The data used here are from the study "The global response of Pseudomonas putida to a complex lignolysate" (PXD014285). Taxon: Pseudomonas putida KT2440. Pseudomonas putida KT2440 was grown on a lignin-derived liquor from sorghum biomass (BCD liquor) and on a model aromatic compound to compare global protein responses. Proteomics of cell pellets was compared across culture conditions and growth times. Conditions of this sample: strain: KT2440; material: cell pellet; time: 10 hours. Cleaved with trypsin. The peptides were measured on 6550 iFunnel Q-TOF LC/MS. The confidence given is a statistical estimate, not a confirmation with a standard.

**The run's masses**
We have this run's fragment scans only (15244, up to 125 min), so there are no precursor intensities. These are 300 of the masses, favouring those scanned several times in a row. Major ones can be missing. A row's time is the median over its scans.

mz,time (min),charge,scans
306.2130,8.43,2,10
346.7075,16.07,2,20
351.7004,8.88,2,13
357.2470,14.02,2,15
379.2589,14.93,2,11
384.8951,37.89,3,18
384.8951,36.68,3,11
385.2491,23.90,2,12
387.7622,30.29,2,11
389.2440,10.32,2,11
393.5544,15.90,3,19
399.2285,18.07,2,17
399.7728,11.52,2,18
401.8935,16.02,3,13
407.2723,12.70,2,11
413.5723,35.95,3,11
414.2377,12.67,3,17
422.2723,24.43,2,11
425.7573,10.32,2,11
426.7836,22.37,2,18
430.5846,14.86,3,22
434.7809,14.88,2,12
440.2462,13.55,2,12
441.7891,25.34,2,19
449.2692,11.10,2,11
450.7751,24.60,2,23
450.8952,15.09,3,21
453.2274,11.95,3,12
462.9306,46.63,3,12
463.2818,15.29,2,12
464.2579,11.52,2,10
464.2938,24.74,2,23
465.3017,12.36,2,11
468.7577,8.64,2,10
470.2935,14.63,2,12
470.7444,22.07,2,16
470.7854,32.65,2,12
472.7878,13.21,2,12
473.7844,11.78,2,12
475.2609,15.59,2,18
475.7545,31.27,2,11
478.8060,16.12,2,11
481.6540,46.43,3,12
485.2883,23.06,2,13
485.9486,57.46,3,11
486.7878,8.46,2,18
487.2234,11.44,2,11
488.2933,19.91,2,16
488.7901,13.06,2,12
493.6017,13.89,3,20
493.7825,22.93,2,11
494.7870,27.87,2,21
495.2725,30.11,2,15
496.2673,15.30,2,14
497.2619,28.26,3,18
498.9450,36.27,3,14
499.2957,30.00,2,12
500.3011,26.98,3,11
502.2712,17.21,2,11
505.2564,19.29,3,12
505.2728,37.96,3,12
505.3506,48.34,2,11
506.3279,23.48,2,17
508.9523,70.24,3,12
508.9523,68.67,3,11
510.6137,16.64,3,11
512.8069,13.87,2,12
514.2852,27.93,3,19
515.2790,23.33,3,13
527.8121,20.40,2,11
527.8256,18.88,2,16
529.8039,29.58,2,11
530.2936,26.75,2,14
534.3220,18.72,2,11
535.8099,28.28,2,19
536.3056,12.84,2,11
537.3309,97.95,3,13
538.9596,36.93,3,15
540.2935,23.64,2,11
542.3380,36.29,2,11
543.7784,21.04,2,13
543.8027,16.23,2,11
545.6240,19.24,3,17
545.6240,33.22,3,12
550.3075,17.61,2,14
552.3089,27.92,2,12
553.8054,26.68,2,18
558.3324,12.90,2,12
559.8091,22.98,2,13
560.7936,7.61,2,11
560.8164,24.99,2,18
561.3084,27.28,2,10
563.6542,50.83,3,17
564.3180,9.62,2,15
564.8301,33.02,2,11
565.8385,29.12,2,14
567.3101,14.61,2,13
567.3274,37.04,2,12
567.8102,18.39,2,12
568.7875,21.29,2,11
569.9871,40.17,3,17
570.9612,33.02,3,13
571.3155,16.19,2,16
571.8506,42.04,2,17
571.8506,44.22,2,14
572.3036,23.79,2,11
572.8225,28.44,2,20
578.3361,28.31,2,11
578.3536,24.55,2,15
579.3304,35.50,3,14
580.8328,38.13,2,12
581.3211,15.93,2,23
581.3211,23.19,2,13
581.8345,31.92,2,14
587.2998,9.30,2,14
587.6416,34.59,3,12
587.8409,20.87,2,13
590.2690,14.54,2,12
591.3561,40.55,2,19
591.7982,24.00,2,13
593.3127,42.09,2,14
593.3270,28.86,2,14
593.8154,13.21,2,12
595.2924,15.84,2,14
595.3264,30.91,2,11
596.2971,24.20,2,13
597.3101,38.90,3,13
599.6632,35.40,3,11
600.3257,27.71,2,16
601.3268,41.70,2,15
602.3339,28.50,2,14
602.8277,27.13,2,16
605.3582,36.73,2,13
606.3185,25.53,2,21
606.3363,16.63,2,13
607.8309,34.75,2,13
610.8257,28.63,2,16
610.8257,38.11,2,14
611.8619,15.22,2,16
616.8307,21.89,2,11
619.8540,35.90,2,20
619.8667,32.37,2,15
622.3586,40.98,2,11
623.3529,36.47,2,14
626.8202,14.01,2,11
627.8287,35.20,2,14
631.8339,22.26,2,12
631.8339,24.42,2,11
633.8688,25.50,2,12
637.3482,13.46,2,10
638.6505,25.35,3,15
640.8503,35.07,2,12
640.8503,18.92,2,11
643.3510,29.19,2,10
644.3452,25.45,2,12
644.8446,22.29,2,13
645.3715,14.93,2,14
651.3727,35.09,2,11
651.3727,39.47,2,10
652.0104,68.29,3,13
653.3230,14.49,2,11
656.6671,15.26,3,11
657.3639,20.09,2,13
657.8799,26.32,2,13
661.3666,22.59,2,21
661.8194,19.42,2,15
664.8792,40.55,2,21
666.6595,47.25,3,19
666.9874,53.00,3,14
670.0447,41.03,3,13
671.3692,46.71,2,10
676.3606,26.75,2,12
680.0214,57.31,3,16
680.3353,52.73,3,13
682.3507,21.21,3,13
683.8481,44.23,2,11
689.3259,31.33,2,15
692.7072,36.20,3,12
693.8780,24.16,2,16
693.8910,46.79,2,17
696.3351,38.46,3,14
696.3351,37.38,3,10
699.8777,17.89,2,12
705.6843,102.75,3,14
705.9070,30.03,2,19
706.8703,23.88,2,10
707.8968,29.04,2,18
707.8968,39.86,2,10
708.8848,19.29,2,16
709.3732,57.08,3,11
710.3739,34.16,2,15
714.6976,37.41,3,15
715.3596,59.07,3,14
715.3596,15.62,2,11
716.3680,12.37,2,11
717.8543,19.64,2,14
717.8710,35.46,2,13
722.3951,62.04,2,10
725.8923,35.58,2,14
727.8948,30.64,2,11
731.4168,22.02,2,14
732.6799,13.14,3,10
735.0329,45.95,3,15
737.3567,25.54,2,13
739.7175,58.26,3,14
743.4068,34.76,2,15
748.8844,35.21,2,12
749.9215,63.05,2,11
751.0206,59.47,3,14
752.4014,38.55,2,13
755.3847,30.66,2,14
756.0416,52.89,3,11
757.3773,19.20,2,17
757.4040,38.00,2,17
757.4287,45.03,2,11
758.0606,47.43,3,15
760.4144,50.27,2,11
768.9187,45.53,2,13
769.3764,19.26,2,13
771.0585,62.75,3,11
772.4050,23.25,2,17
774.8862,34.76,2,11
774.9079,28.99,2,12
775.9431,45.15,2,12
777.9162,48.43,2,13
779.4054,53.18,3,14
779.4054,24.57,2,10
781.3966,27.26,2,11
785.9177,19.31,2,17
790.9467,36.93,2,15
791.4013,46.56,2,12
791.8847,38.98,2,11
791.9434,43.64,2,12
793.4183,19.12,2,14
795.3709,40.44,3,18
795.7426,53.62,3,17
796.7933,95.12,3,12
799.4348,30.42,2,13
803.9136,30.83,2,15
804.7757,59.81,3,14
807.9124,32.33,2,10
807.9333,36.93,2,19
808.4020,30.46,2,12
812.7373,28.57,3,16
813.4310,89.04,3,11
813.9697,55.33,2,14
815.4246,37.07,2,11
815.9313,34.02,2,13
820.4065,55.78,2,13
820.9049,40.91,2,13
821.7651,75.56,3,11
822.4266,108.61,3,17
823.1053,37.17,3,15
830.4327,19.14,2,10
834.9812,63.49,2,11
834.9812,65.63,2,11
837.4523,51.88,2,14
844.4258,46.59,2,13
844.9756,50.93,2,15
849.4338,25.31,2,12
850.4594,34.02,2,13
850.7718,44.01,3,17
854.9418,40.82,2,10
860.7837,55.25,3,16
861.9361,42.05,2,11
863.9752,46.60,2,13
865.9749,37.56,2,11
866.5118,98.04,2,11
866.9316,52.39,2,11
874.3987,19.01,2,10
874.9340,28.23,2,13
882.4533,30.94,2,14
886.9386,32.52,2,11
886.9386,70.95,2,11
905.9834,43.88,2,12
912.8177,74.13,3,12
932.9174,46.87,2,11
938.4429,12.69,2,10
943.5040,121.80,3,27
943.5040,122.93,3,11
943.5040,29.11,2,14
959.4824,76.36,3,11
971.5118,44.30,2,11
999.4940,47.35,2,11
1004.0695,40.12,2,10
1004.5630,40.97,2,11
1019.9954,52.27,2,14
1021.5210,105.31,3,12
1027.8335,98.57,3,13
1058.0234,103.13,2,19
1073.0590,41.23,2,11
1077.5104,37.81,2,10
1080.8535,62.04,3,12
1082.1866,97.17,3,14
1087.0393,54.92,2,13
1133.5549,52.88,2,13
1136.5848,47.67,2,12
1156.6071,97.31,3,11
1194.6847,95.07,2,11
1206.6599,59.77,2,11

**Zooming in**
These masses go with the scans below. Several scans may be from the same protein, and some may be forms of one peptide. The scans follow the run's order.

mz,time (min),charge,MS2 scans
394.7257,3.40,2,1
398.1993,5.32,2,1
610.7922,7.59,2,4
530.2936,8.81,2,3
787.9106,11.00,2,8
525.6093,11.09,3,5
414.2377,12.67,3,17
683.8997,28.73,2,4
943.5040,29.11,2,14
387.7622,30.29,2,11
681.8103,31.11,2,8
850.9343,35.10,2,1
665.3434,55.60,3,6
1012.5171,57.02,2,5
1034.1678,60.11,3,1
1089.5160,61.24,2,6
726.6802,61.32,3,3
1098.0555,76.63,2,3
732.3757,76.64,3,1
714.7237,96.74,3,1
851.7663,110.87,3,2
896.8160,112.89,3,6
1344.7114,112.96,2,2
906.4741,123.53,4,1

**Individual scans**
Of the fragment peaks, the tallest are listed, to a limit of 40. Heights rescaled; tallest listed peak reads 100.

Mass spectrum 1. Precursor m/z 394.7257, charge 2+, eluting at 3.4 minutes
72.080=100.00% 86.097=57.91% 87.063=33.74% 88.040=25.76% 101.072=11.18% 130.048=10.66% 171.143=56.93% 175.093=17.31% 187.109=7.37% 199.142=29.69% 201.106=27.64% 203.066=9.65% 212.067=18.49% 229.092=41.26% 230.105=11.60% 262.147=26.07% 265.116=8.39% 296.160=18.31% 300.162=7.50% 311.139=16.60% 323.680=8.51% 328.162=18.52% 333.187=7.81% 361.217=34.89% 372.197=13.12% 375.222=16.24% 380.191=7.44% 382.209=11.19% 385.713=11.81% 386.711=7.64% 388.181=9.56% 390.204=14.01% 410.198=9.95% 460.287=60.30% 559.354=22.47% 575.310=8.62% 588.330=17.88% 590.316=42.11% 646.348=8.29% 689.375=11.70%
Putative peptide: VVSAGDLK 0.55 or NNVVVSR at M+1 0.20
Source protein: Integrase (HX798_09220, A0A7Y7Z8X6), if the peptide is right
Interpreted peaks for the first candidate: 72.080 = V immonium, 86.097 = L/I immonium, 88.040 = D immonium, 199.142 = b2, 375.222 = y3, 590.316 = y6, 689.375 = y7

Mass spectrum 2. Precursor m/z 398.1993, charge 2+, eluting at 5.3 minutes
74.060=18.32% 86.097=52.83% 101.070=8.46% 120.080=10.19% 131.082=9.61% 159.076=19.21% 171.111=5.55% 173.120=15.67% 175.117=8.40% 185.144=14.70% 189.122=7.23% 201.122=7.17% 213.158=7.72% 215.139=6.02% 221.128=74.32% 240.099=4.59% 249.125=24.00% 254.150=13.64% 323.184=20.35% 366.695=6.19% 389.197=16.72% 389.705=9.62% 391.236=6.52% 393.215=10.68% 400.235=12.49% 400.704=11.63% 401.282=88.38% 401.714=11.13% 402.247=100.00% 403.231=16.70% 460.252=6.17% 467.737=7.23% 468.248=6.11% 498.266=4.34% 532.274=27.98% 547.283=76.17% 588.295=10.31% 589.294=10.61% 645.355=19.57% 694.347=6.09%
Putative peptide: TFSDGLR 0.98
Source protein: Enolase (eno, Q88MF9)
Interpreted peaks: 74.060 = a1, 86.097 = L/I immonium, 120.080 = F immonium, 175.117 = y1, 221.128 = a2, 249.125 = b2, 389.197 = precursor-H2O++, 460.252 = y4, 547.283 = y5, 694.347 = y6

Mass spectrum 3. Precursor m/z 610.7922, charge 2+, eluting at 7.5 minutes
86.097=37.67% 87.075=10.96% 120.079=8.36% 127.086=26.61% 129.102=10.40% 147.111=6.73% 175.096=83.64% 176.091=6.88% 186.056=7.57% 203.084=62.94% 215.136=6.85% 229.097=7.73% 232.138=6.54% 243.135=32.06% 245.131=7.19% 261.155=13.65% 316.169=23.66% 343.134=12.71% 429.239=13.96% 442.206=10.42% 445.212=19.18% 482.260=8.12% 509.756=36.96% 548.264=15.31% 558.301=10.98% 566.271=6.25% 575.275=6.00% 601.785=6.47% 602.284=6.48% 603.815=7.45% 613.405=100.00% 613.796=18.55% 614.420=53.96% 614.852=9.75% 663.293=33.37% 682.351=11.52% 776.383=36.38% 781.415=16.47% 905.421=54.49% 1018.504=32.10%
Putative peptide: AMIELDGTENK 0.99
Source protein: Enolase (eno, Q88MF9)
Interpreted peaks: 86.097 = L/I immonium, 129.102 = y1-H2O, 147.111 = y1, 203.084 = b2, 243.135 = IE internal, 245.131 = MI internal, 261.155 = y2, 316.169 = b3, 445.212 = b4, 509.756 = y9++, 548.264 = y5, 558.301 = b5, 566.271 = y10-H2O++, 575.275 = y10++, 601.785 = precursor-H2O++, 602.284 = precursor-NH3++, 663.293 = y6, 776.383 = y7, 905.421 = y8, 1018.504 = y9

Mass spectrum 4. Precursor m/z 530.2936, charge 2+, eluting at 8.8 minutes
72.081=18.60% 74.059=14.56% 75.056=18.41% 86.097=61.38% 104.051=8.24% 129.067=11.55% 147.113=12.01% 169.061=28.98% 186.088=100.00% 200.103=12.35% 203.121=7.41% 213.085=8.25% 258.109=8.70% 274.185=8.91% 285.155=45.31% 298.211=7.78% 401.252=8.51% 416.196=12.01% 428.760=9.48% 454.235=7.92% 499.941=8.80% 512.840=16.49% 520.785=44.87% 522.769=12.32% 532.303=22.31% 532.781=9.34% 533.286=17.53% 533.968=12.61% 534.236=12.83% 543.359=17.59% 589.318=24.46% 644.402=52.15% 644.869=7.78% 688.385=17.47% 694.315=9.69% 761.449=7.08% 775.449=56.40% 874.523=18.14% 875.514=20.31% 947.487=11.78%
Putative peptide: GQVMTAVVVR 0.90
Source protein: Large ribosomal subunit protein uL14 (rplN, Q88QM5)
Interpreted peaks: 72.081 = V immonium, 74.059 = T immonium, 104.051 = M immonium, 169.061 = b2-NH3, 186.088 = b2, 274.185 = y2, 285.155 = b3, 298.211 = VVV internal, 416.196 = b4, 428.760 = y8-H2O++, 543.359 = y5, 644.402 = y6, 775.449 = y7, 874.523 = y8

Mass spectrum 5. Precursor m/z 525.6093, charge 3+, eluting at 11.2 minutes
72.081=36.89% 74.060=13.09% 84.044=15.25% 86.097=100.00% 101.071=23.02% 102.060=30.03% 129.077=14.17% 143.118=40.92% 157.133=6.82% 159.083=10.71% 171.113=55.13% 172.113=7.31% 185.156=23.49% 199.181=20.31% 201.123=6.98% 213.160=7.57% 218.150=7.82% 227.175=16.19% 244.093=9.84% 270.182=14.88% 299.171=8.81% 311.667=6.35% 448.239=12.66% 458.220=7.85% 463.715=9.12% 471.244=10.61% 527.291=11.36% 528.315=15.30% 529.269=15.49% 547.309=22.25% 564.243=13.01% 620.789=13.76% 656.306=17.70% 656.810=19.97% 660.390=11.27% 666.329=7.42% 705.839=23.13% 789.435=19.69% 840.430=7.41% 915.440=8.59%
Putative peptide: LIDQSTQEIVETAK 0.99
Source protein: Small ribosomal subunit protein uS10 (rpsJ, Q88QN6)
Interpreted peaks: 72.081 = V immonium, 74.060 = y1++, 84.044 = E-H2O immonium, 86.097 = L/I immonium, 101.071 = Q immonium, 199.181 = a2, 201.123 = y2-NH3, 218.150 = y2, 227.175 = b2, 448.239 = y4, 471.244 = EIVE internal, 547.309 = y5, 660.390 = y6, 789.435 = y7, 915.440 = b8

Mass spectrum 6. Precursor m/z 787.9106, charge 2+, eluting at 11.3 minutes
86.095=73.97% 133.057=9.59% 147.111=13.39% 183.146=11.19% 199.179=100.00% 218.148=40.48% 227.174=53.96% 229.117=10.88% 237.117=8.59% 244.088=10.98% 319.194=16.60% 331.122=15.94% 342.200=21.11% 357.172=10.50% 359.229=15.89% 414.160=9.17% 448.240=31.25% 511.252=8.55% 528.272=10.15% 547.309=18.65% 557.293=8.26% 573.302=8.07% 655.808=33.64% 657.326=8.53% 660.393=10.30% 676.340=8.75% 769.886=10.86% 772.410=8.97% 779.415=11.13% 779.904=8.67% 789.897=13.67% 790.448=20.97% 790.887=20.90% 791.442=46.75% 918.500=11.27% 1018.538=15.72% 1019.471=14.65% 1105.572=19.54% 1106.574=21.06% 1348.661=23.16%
Same neutral mass as scan 5, at another charge and at about the same time. Shared peaks include scan 5's b2, y2, y4, y5 and y6.
Putative peptide: LIDQSTQEIVETAK 0.99
Source protein: Small ribosomal subunit protein uS10 (rpsJ, Q88QN6)
Interpreted peaks: 86.095 = L/I immonium, 147.111 = y1, 199.179 = a2, 218.148 = y2, 227.174 = b2, 229.117 = ID internal, 319.194 = y3, 331.122 = DQS internal, 342.200 = b3, 448.240 = y4, 547.309 = y5, 557.293 = b5, 660.393 = y6, 772.410 = y7-NH3, 779.415 = precursor-NH3++, 1018.538 = y9, 1105.572 = y10, 1106.574 = y10 isotope, 1348.661 = y12

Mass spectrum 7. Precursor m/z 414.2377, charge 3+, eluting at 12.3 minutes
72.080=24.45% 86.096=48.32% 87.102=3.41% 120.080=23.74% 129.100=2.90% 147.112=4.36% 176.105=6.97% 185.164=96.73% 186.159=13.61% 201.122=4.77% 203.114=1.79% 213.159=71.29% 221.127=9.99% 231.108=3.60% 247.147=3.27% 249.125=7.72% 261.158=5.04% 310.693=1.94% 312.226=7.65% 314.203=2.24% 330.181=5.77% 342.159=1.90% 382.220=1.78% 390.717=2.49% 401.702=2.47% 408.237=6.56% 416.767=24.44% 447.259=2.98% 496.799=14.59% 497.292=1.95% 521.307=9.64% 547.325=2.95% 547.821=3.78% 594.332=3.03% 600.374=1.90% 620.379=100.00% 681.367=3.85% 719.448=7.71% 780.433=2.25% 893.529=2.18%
Putative peptide: FTVLVSPHVNK 0.99
Source protein: Small ribosomal subunit protein uS10 (rpsJ, Q88QN6)
Interpreted peaks: 72.080 = V immonium, 86.096 = L/I immonium, 120.080 = F immonium, 147.112 = y1, 221.127 = a2, 249.125 = b2, 261.158 = y2, 312.226 = VLV internal, 330.181 = b3-H2O, 390.717 = y7++, 408.237 = precursor-H2O+++, 447.259 = y8++, 496.799 = y9++, 497.292 = y4, 547.325 = y10++, 594.332 = y5, 681.367 = y6, 780.433 = y7, 893.529 = y8

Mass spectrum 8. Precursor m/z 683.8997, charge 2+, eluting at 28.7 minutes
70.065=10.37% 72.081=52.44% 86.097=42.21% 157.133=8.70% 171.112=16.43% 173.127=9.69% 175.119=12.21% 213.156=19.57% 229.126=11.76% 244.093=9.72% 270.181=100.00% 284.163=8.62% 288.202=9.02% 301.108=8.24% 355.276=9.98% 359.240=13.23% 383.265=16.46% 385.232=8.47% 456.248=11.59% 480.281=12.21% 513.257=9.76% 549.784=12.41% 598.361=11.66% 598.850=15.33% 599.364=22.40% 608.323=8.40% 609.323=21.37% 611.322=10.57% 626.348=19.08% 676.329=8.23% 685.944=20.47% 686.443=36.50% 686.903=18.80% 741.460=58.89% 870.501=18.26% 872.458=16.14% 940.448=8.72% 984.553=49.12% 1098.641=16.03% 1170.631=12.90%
Putative peptide: GIVLNEPSVVAIR 0.99
Source protein: Cell shape-determining protein MreB (mreB, Q88PB7)
Interpreted peaks: 70.065 = P immonium, 72.081 = V immonium, 86.097 = L/I immonium, 171.112 = b2, 175.119 = y1, 244.093 = NE internal, 270.181 = b3, 288.202 = y2, 359.240 = y3, 383.265 = b4, 480.281 = b5-NH3, 598.850 = y11++, 609.323 = b6-NH3, 626.348 = b6, 741.460 = y7, 870.501 = y8, 984.553 = y9

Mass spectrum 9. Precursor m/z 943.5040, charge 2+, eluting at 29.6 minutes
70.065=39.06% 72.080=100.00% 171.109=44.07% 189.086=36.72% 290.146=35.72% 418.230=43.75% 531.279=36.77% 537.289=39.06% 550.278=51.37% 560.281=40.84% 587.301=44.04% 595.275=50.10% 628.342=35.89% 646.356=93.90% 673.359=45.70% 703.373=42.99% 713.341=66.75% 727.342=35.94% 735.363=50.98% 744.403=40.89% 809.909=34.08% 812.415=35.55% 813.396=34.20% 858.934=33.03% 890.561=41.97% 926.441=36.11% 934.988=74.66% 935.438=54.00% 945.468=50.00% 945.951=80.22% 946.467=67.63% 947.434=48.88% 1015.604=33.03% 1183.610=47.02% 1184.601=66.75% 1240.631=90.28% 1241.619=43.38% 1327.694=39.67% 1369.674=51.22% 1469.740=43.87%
Putative peptide: not identified

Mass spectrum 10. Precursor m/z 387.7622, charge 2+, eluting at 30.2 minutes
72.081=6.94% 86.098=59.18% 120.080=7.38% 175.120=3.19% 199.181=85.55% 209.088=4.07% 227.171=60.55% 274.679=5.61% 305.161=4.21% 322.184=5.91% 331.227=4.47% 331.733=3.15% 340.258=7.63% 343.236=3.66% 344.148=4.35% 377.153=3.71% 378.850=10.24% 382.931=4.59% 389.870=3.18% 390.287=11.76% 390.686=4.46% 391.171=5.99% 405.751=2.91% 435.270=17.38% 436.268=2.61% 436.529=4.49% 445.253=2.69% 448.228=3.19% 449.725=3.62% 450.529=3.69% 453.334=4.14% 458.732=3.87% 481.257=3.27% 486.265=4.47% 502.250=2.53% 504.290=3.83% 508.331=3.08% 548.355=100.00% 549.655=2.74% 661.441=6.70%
Putative peptide: no confident match

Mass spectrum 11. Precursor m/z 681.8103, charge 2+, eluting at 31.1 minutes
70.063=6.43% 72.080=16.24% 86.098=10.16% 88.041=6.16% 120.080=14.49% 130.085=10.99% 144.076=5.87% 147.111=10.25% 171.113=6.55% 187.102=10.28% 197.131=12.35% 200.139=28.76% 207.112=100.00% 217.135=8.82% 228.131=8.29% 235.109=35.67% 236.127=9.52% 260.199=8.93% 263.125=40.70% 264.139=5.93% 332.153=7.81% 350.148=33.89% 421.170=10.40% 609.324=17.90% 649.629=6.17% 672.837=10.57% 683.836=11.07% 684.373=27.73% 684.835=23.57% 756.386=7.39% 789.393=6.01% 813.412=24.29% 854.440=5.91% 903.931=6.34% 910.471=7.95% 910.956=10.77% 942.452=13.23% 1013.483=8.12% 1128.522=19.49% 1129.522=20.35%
Putative peptide: SFDAEGFADYLK 0.99
Source protein: Enolase (eno, Q88MF9)
Interpreted peaks: 86.098 = L/I immonium, 120.080 = F immonium, 130.085 = y1-NH3, 147.111 = y1, 207.112 = a2, 235.109 = b2, 260.199 = y2, 421.170 = b4, 609.324 = y5, 756.386 = y6, 813.412 = y7, 942.452 = y8, 1013.483 = y9, 1128.522 = y10, 1129.522 = y10 isotope

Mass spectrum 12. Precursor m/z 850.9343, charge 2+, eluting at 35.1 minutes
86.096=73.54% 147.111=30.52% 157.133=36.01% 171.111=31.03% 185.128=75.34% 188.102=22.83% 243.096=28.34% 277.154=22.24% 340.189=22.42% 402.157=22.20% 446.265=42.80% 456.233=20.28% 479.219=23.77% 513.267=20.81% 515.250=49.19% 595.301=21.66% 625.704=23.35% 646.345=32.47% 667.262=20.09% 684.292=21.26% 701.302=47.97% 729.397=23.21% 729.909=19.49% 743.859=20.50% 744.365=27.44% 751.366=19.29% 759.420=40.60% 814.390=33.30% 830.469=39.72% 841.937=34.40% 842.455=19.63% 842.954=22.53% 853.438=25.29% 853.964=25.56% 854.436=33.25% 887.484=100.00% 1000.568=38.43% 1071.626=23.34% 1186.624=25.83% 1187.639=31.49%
Putative peptide: LASNEDALGAIAEAVEK 0.99
Source protein: Enolase (eno, Q88MF9)
Interpreted peaks: 86.096 = L/I immonium, 147.111 = y1, 157.133 = a2, 171.111 = LG internal, 185.128 = b2, 446.265 = y4, 515.250 = b5, 646.345 = y6, 684.292 = b7-NH3, 701.302 = b7, 759.420 = y7, 814.390 = b8, 830.469 = y8, 841.937 = precursor-H2O++, 887.484 = y9, 1000.568 = y10, 1186.624 = y12

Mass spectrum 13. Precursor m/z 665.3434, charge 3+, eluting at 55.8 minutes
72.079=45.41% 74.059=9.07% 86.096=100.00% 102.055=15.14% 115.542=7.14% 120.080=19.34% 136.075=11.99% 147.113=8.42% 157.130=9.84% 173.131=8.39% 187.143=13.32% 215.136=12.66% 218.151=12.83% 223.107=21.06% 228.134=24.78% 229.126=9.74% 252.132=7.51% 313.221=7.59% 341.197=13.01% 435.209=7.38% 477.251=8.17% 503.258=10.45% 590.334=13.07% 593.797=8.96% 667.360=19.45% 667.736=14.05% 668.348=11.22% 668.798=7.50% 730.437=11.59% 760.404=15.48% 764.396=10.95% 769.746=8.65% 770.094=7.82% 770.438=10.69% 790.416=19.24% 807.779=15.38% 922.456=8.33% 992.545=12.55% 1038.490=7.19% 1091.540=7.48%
Putative peptide: FNQIGSLTETLEAIQMAK 0.90
Source protein: Enolase (eno, Q88MF9)
Interpreted peaks: 74.059 = y1++, 86.096 = L/I immonium, 102.055 = E immonium, 120.080 = F immonium, 147.113 = y1, 218.151 = y2, 477.251 = y4, 503.258 = b4, 590.334 = y5, 760.404 = b7, 790.416 = y7, 1091.540 = b10

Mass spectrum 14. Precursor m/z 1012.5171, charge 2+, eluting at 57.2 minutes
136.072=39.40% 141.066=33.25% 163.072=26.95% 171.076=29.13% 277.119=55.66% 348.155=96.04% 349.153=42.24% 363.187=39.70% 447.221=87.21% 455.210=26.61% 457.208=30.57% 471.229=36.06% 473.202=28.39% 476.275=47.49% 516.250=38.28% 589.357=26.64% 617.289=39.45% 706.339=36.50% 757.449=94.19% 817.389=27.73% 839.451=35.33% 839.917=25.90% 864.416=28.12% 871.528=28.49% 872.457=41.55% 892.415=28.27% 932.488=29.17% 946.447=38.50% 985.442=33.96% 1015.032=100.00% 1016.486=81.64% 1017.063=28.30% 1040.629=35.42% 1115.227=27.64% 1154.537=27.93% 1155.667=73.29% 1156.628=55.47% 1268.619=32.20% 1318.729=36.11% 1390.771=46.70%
Putative peptide: FEAVSTAYDGIIPALLTDK 0.90
Source protein: Amino acid ABC transporter, periplasmic amino acid-binding protein (PP_5024, Q88D05)
Interpreted peaks: 277.119 = b2, 348.155 = b3, 363.187 = y3, 447.221 = b4, 476.275 = y4, 516.250 = b5-H2O, 589.357 = y5, 617.289 = b6-H2O, 706.339 = b7, 757.449 = y7, 1040.629 = y10, 1154.537 = b11, 1155.667 = y11, 1318.729 = y12

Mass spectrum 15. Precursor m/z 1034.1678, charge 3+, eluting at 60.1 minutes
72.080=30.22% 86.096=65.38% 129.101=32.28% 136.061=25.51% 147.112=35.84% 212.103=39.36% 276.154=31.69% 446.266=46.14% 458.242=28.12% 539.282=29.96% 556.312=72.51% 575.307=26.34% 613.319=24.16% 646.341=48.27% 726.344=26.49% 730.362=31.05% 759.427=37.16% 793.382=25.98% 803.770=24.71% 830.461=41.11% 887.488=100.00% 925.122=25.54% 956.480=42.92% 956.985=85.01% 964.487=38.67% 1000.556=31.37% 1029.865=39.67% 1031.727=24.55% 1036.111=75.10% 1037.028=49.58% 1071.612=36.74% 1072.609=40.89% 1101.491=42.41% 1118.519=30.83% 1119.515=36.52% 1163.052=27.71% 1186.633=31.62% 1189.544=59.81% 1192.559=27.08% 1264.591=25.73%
Against scan 12, this peptide measures about 1399.63 Da heavier. The peaks in common include scan 12's y1, y4, y6, y7, y8, y9, y10 and y12.
Putative peptide: GLNTAVGDEGGFAPNLASNEDALGAIAEAVEK 0.90
Source protein: Enolase (eno, Q88MF9)
Interpreted peaks: 72.080 = V immonium, 86.096 = L/I immonium, 129.101 = y1-H2O, 147.112 = y1, 212.103 = PN internal, 276.154 = y2, 446.266 = y4, 539.282 = b6-NH3, 556.312 = b6, 575.307 = y5, 613.319 = b7, 646.341 = y6, 759.427 = y7, 830.461 = y8, 887.488 = y9, 956.480 = y19++, 956.985 = y19++ isotope, 1000.556 = y10, 1071.612 = y11, 1072.609 = y11 isotope, 1101.491 = b12-NH3, 1118.519 = b12, 1119.515 = b12 isotope, 1186.633 = y12, 1189.544 = b13, 1264.591 = y26-NH3++

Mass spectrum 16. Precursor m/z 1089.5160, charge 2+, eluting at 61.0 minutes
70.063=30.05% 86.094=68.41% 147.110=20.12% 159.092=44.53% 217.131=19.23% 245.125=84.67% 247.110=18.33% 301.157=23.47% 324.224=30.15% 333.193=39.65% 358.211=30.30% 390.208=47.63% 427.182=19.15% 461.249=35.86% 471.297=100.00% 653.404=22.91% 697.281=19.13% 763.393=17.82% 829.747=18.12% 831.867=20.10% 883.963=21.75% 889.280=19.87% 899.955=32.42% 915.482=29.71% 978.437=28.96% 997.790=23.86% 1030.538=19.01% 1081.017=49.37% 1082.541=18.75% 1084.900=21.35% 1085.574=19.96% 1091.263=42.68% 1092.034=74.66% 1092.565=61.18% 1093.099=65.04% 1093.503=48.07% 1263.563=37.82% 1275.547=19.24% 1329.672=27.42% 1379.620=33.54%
Putative peptide: FPIISIEDGLDESDWAGWK 0.99
Source protein: Enolase (eno, Q88MF9)
Interpreted peaks: 70.063 = P immonium, 86.094 = L/I immonium, 159.092 = W immonium, 217.131 = a2, 245.125 = b2, 333.193 = y2, 358.211 = b3, 390.208 = y3, 461.249 = y4, 471.297 = b4, 653.404 = b6-H2O, 915.482 = b8, 978.437 = y8, 1081.017 = precursor-NH3++, 1085.574 = b10, 1263.563 = y11, 1329.672 = b12

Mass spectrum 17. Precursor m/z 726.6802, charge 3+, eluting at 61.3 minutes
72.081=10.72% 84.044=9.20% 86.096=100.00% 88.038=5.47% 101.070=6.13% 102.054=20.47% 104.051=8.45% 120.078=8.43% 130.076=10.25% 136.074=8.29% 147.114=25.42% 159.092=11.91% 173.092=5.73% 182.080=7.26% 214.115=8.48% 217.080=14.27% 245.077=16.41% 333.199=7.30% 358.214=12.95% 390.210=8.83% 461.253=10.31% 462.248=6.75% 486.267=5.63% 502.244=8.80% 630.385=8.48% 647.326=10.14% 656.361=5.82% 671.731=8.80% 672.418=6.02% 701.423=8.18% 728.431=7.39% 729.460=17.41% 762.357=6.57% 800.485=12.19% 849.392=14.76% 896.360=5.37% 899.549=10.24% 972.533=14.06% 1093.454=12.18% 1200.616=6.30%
The same neutral mass as scan 16, in a different charge state and at about the same time. Recurring here: scan 16's b3, y2, y3 and y4.
Putative peptide: FPIISIEDGLDESDWAGWK 0.99
Source protein: Enolase (eno, Q88MF9)
Interpreted peaks: 84.044 = E-H2O immonium, 86.096 = L/I immonium, 102.054 = E immonium, 120.078 = F immonium, 147.114 = y1, 159.092 = W immonium, 245.077 = ED internal, 333.199 = y2, 358.214 = b3, 390.210 = y3, 461.253 = y4, 647.326 = y5, 762.357 = y6, 849.392 = y7, 1093.454 = y9, 1200.616 = b11

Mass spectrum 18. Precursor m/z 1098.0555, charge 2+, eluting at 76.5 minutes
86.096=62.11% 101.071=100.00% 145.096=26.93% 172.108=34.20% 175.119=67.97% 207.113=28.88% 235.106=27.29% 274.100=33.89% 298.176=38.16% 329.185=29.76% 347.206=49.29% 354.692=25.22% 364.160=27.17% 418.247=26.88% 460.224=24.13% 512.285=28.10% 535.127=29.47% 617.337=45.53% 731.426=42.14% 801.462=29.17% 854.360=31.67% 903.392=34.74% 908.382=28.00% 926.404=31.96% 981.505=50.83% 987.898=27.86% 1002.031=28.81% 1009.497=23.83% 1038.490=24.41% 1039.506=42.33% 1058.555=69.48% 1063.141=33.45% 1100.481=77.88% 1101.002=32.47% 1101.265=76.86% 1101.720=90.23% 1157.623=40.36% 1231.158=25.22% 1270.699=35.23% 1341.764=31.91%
Putative peptide: SFQASGFEAIVEQALQAAATR 0.99
Source protein: Pyrroline-5-carboxylate reductase (proI, Q88CT5)
Interpreted peaks: 86.096 = L/I immonium, 101.071 = Q immonium, 175.119 = y1, 207.113 = a2, 235.106 = b2, 347.206 = y3, 418.247 = y4, 617.337 = y6, 801.462 = y8, 854.360 = b8, 908.382 = b9-NH3, 1038.490 = b10, 1058.555 = y10, 1157.623 = y11, 1270.699 = y12, 1341.764 = y13

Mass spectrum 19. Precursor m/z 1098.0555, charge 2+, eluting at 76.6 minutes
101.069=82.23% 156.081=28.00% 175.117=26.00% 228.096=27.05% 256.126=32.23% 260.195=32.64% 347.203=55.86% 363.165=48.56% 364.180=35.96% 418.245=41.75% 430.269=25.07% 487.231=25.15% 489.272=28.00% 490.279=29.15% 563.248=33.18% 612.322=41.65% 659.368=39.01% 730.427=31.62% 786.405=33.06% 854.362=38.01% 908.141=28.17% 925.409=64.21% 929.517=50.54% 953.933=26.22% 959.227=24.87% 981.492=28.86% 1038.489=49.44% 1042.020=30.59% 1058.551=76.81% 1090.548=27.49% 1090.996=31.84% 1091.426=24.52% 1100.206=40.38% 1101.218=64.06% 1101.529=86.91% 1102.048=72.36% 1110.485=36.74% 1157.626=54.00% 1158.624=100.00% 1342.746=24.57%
The same precursor as scan 18 and at about the same time. Shared peaks include scan 18's b8, b10, y1, y3, y4, y10 and y11.
Putative peptide: SFQASGFEAIVEQALQAAATR 0.99
Source protein: Pyrroline-5-carboxylate reductase (proI, Q88CT5)
Interpreted peaks: 175.117 = y1, 347.203 = y3, 363.165 = b3, 418.245 = y4, 489.272 = y5, 730.427 = y7, 854.362 = b8, 925.409 = b9, 929.517 = y9, 1038.489 = b10, 1058.551 = y10, 1157.626 = y11

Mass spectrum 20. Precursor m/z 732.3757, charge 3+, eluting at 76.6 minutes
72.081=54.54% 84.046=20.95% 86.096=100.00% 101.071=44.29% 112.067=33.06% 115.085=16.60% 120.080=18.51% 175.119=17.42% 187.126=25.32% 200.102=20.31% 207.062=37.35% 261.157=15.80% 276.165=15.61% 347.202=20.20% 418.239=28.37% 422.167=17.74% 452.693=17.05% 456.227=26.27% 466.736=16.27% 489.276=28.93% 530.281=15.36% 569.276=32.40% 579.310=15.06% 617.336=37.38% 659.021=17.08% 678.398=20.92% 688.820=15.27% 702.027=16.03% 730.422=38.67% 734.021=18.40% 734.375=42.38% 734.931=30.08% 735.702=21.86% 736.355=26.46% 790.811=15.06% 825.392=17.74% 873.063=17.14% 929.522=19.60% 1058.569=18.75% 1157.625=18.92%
The same neutral mass as scan 18, at another charge and at about the same time. Shared peaks include scan 18's y1, y3, y4, y6, y10 and y11.
Putative peptide: SFQASGFEAIVEQALQAAATR 0.90
Source protein: Pyrroline-5-carboxylate reductase (proI, Q88CT5)
Interpreted peaks: 72.081 = V immonium, 86.096 = L/I immonium, 101.071 = Q immonium, 120.080 = F immonium, 175.119 = y1, 200.102 = QA internal, 276.165 = y2, 347.202 = y3, 418.239 = y4, 489.276 = y5, 579.310 = y11++, 617.336 = y6, 730.422 = y7, 929.522 = y9, 1058.569 = y10, 1157.625 = y11

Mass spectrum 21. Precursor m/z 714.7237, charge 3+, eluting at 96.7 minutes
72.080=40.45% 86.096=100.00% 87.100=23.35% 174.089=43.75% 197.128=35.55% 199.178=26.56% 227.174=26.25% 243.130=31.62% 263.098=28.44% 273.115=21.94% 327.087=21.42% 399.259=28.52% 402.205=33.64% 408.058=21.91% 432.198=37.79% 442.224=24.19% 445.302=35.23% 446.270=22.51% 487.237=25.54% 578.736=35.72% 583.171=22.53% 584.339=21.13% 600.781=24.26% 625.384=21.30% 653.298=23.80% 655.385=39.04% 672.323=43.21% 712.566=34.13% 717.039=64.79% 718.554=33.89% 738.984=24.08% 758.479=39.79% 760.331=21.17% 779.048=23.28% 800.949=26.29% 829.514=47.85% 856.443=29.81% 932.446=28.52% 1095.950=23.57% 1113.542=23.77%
Putative peptide: SNEVLEALQESLATIVQAVK 0.55
Source protein: Cell shape-determining protein MreB (mreB, Q88PB7), if the peptide is right
Interpreted peaks: 72.080 = V immonium, 86.096 = L/I immonium, 87.100 = L/I immonium isotope, 174.089 = a2, 399.259 = LATI internal, 672.323 = b6, 758.479 = y7, 829.514 = y8, 856.443 = b8, 1113.542 = b10

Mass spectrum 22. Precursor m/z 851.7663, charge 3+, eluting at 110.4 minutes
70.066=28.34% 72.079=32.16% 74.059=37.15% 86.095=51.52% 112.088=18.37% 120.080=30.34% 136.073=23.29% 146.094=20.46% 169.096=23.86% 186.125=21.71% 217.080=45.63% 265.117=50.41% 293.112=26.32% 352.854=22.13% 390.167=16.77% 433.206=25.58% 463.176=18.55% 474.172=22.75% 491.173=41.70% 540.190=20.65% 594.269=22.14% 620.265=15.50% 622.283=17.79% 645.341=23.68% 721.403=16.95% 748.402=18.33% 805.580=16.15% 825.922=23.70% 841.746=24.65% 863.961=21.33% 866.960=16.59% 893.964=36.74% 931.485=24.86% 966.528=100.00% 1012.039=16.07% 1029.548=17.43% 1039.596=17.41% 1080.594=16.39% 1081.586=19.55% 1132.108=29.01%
Putative peptide: EYTDLPALLIQQIEHFFANYK 0.90
Source protein: Inorganic pyrophosphatase (ppa, Q88QF6)
Interpreted peaks: 70.066 = P immonium, 74.059 = y1++, 86.095 = L/I immonium, 120.080 = F immonium, 136.073 = Y immonium, 169.096 = PA internal, 217.080 = TD internal, 265.117 = a2, 293.112 = b2, 491.173 = b4-H2O, 622.283 = b5, 825.922 = y13++, 966.528 = y16++, 1080.594 = y18++

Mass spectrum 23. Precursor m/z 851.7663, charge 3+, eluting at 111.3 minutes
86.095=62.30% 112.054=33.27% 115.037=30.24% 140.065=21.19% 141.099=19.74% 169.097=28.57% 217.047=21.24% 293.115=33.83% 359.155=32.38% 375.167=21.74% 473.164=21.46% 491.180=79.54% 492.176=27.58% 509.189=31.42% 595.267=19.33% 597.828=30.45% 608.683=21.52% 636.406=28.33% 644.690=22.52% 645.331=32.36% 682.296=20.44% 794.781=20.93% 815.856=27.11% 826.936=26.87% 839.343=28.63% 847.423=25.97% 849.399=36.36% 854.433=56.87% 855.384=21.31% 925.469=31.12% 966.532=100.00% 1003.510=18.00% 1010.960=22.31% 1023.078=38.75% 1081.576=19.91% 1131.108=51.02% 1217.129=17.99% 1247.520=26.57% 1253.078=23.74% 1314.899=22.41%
Putative peptide: EYTDLPALLIQQIEHFFANYK 0.60
Source protein: Inorganic pyrophosphatase (ppa, Q88QF6), if the peptide is right
Interpreted peaks: 86.095 = L/I immonium, 293.115 = b2, 491.180 = b4-H2O, 509.189 = b4, 966.532 = y16++, 1023.078 = y17++, 1131.108 = y19++

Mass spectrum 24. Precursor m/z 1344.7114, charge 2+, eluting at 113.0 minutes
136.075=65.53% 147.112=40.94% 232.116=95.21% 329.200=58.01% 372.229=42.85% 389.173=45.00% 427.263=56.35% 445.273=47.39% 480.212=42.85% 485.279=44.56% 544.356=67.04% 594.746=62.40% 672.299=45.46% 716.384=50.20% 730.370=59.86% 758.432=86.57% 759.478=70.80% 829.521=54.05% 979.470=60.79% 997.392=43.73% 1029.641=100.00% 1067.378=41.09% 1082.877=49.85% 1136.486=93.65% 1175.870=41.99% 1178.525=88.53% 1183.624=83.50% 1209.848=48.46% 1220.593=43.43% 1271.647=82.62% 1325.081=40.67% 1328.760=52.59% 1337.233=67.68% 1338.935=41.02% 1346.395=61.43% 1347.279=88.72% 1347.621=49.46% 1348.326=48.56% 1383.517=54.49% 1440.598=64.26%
Putative peptide: AFTLNSNEVLEALQESLATIVQAVK 0.60
Source protein: Cell shape-determining protein MreB (mreB, Q88PB7), if the peptide is right
Interpreted peaks: 147.112 = y1, 445.273 = y4, 544.356 = y5, 730.370 = b7-H2O, 829.521 = y8, 1029.641 = y10, 1271.647 = b12-H2O

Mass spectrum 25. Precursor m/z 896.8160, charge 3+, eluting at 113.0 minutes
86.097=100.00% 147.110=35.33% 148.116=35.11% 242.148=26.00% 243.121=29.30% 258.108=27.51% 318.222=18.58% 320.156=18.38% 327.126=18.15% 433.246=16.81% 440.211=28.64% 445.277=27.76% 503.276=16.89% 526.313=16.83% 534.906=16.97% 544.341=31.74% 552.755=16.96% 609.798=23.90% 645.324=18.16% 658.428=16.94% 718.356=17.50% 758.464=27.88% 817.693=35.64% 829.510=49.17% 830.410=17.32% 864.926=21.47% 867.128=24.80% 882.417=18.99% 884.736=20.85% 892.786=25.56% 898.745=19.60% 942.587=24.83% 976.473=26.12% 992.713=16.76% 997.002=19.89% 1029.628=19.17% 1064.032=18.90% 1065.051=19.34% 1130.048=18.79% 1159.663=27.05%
Putative peptide: AFTLNSNEVLEALQESLATIVQAVK 0.90
Source protein: Cell shape-determining protein MreB (mreB, Q88PB7)
Interpreted peaks: 86.097 = L/I immonium, 147.110 = y1, 320.156 = b3, 433.246 = b4, 445.277 = y4, 544.341 = y5, 758.464 = y7, 829.510 = y8, 942.587 = y9, 976.473 = b9, 1029.628 = y10

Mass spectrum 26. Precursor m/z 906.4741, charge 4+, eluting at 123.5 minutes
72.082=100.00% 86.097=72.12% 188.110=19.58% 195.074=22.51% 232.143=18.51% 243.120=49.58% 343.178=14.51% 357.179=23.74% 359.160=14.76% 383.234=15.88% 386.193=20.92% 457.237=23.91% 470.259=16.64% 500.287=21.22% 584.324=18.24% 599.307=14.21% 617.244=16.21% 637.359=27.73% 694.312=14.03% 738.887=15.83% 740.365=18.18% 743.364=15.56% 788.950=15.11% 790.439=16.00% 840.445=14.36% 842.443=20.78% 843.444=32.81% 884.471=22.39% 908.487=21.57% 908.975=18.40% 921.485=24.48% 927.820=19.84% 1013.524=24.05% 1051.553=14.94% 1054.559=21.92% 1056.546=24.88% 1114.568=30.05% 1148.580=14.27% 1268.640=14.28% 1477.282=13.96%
Putative peptide: ERGITLLESVPSLLQVM[Oxidation]LDELEQLGSPGQELGR 0.45 or ERGITLLESVPSLLQVMLDELEQLGSP[Oxidation]GQELGR 0.05
Source protein: Non-ribosomal peptide synthase protein (TIGR01720 family)/amino acid adenylation domain-containing protein (EDF85_5198, A0A9X8ED55), if the peptide is right
Interpreted peaks for the first candidate: 72.082 = V immonium, 86.097 = L/I immonium, 232.143 = y2, 343.178 = b3, 383.234 = b7-H2O++, 457.237 = y4-NH3, 500.287 = b9++, 584.324 = y5-H2O, 843.444 = y8, 1114.568 = y20++, 1477.282 = y27++

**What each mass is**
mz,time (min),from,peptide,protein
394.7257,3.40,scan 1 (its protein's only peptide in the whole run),VVSAGDLK (uncertain),"Integrase (A0A7Y7Z8X6), if the peptide is right (rests on one peptide)"
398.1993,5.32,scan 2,TFSDGLR,eno
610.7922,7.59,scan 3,AMIELDGTENK,eno
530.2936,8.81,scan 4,GQVMTAVVVR,rplN
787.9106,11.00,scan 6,LIDQSTQEIVETAK,rpsJ
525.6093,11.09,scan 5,LIDQSTQEIVETAK,rpsJ
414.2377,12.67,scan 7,FTVLVSPHVNK,rpsJ
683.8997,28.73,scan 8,GIVLNEPSVVAIR,mreB
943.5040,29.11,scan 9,no label,-
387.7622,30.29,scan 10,no label,-
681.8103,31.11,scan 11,SFDAEGFADYLK,eno
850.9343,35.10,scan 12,LASNEDALGAIAEAVEK,eno
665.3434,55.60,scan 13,FNQIGSLTETLEAIQMAK,eno
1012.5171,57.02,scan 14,FEAVSTAYDGIIPALLTDK,"Amino acid ABC transporter, periplasmic amino acid-binding protein (Q88D05)"
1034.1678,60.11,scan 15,GLNTAVGDEGGFAPNLASNEDALGAIAEAVEK,eno
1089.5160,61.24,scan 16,FPIISIEDGLDESDWAGWK,eno
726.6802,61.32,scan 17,FPIISIEDGLDESDWAGWK,eno
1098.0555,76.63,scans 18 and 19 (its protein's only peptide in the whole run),SFQASGFEAIVEQALQAAATR,proI (rests on one peptide)
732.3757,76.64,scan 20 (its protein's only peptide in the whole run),SFQASGFEAIVEQALQAAATR,proI (rests on one peptide)
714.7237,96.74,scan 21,SNEVLEALQESLATIVQAVK (uncertain),"mreB, if the peptide is right"
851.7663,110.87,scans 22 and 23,EYTDLPALLIQQIEHFFANYK,ppa
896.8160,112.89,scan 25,AFTLNSNEVLEALQESLATIVQAVK,mreB
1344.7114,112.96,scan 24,AFTLNSNEVLEALQESLATIVQAVK (uncertain),"mreB, if the peptide is right"
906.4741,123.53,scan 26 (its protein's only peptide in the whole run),ERGITLLESVPSLLQVM[Oxidation]LDELEQLGSPGQELGR (only a guess),"Non-ribosomal peptide synthase protein (TIGR01720 family)/amino acid adenylation domain-containing protein (A0A9X8ED55), if the peptide is right (rests on one peptide)"

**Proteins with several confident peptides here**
- Scans 2, 3, 11, 12, 13, 15, 16 and 17: 7 peptides of Enolase (eno, Q88MF9). These scans cover residues 93-103, 178-184, 201-232, 266-277, 283-301 and 342-359 of its 429 residues.
- Scans 5, 6 and 7: 2 peptides of Small ribosomal subunit protein uS10 (rpsJ, Q88QN6). These scans cover residues 17-30 and 49-59 of its 103 residues.
- Scans 8 and 25: 2 peptides of Cell shape-determining protein MreB (mreB, Q88PB7). These scans cover residues 57-69 and 273-297 of its 372 residues. Scans 21 and 24 may belong here too.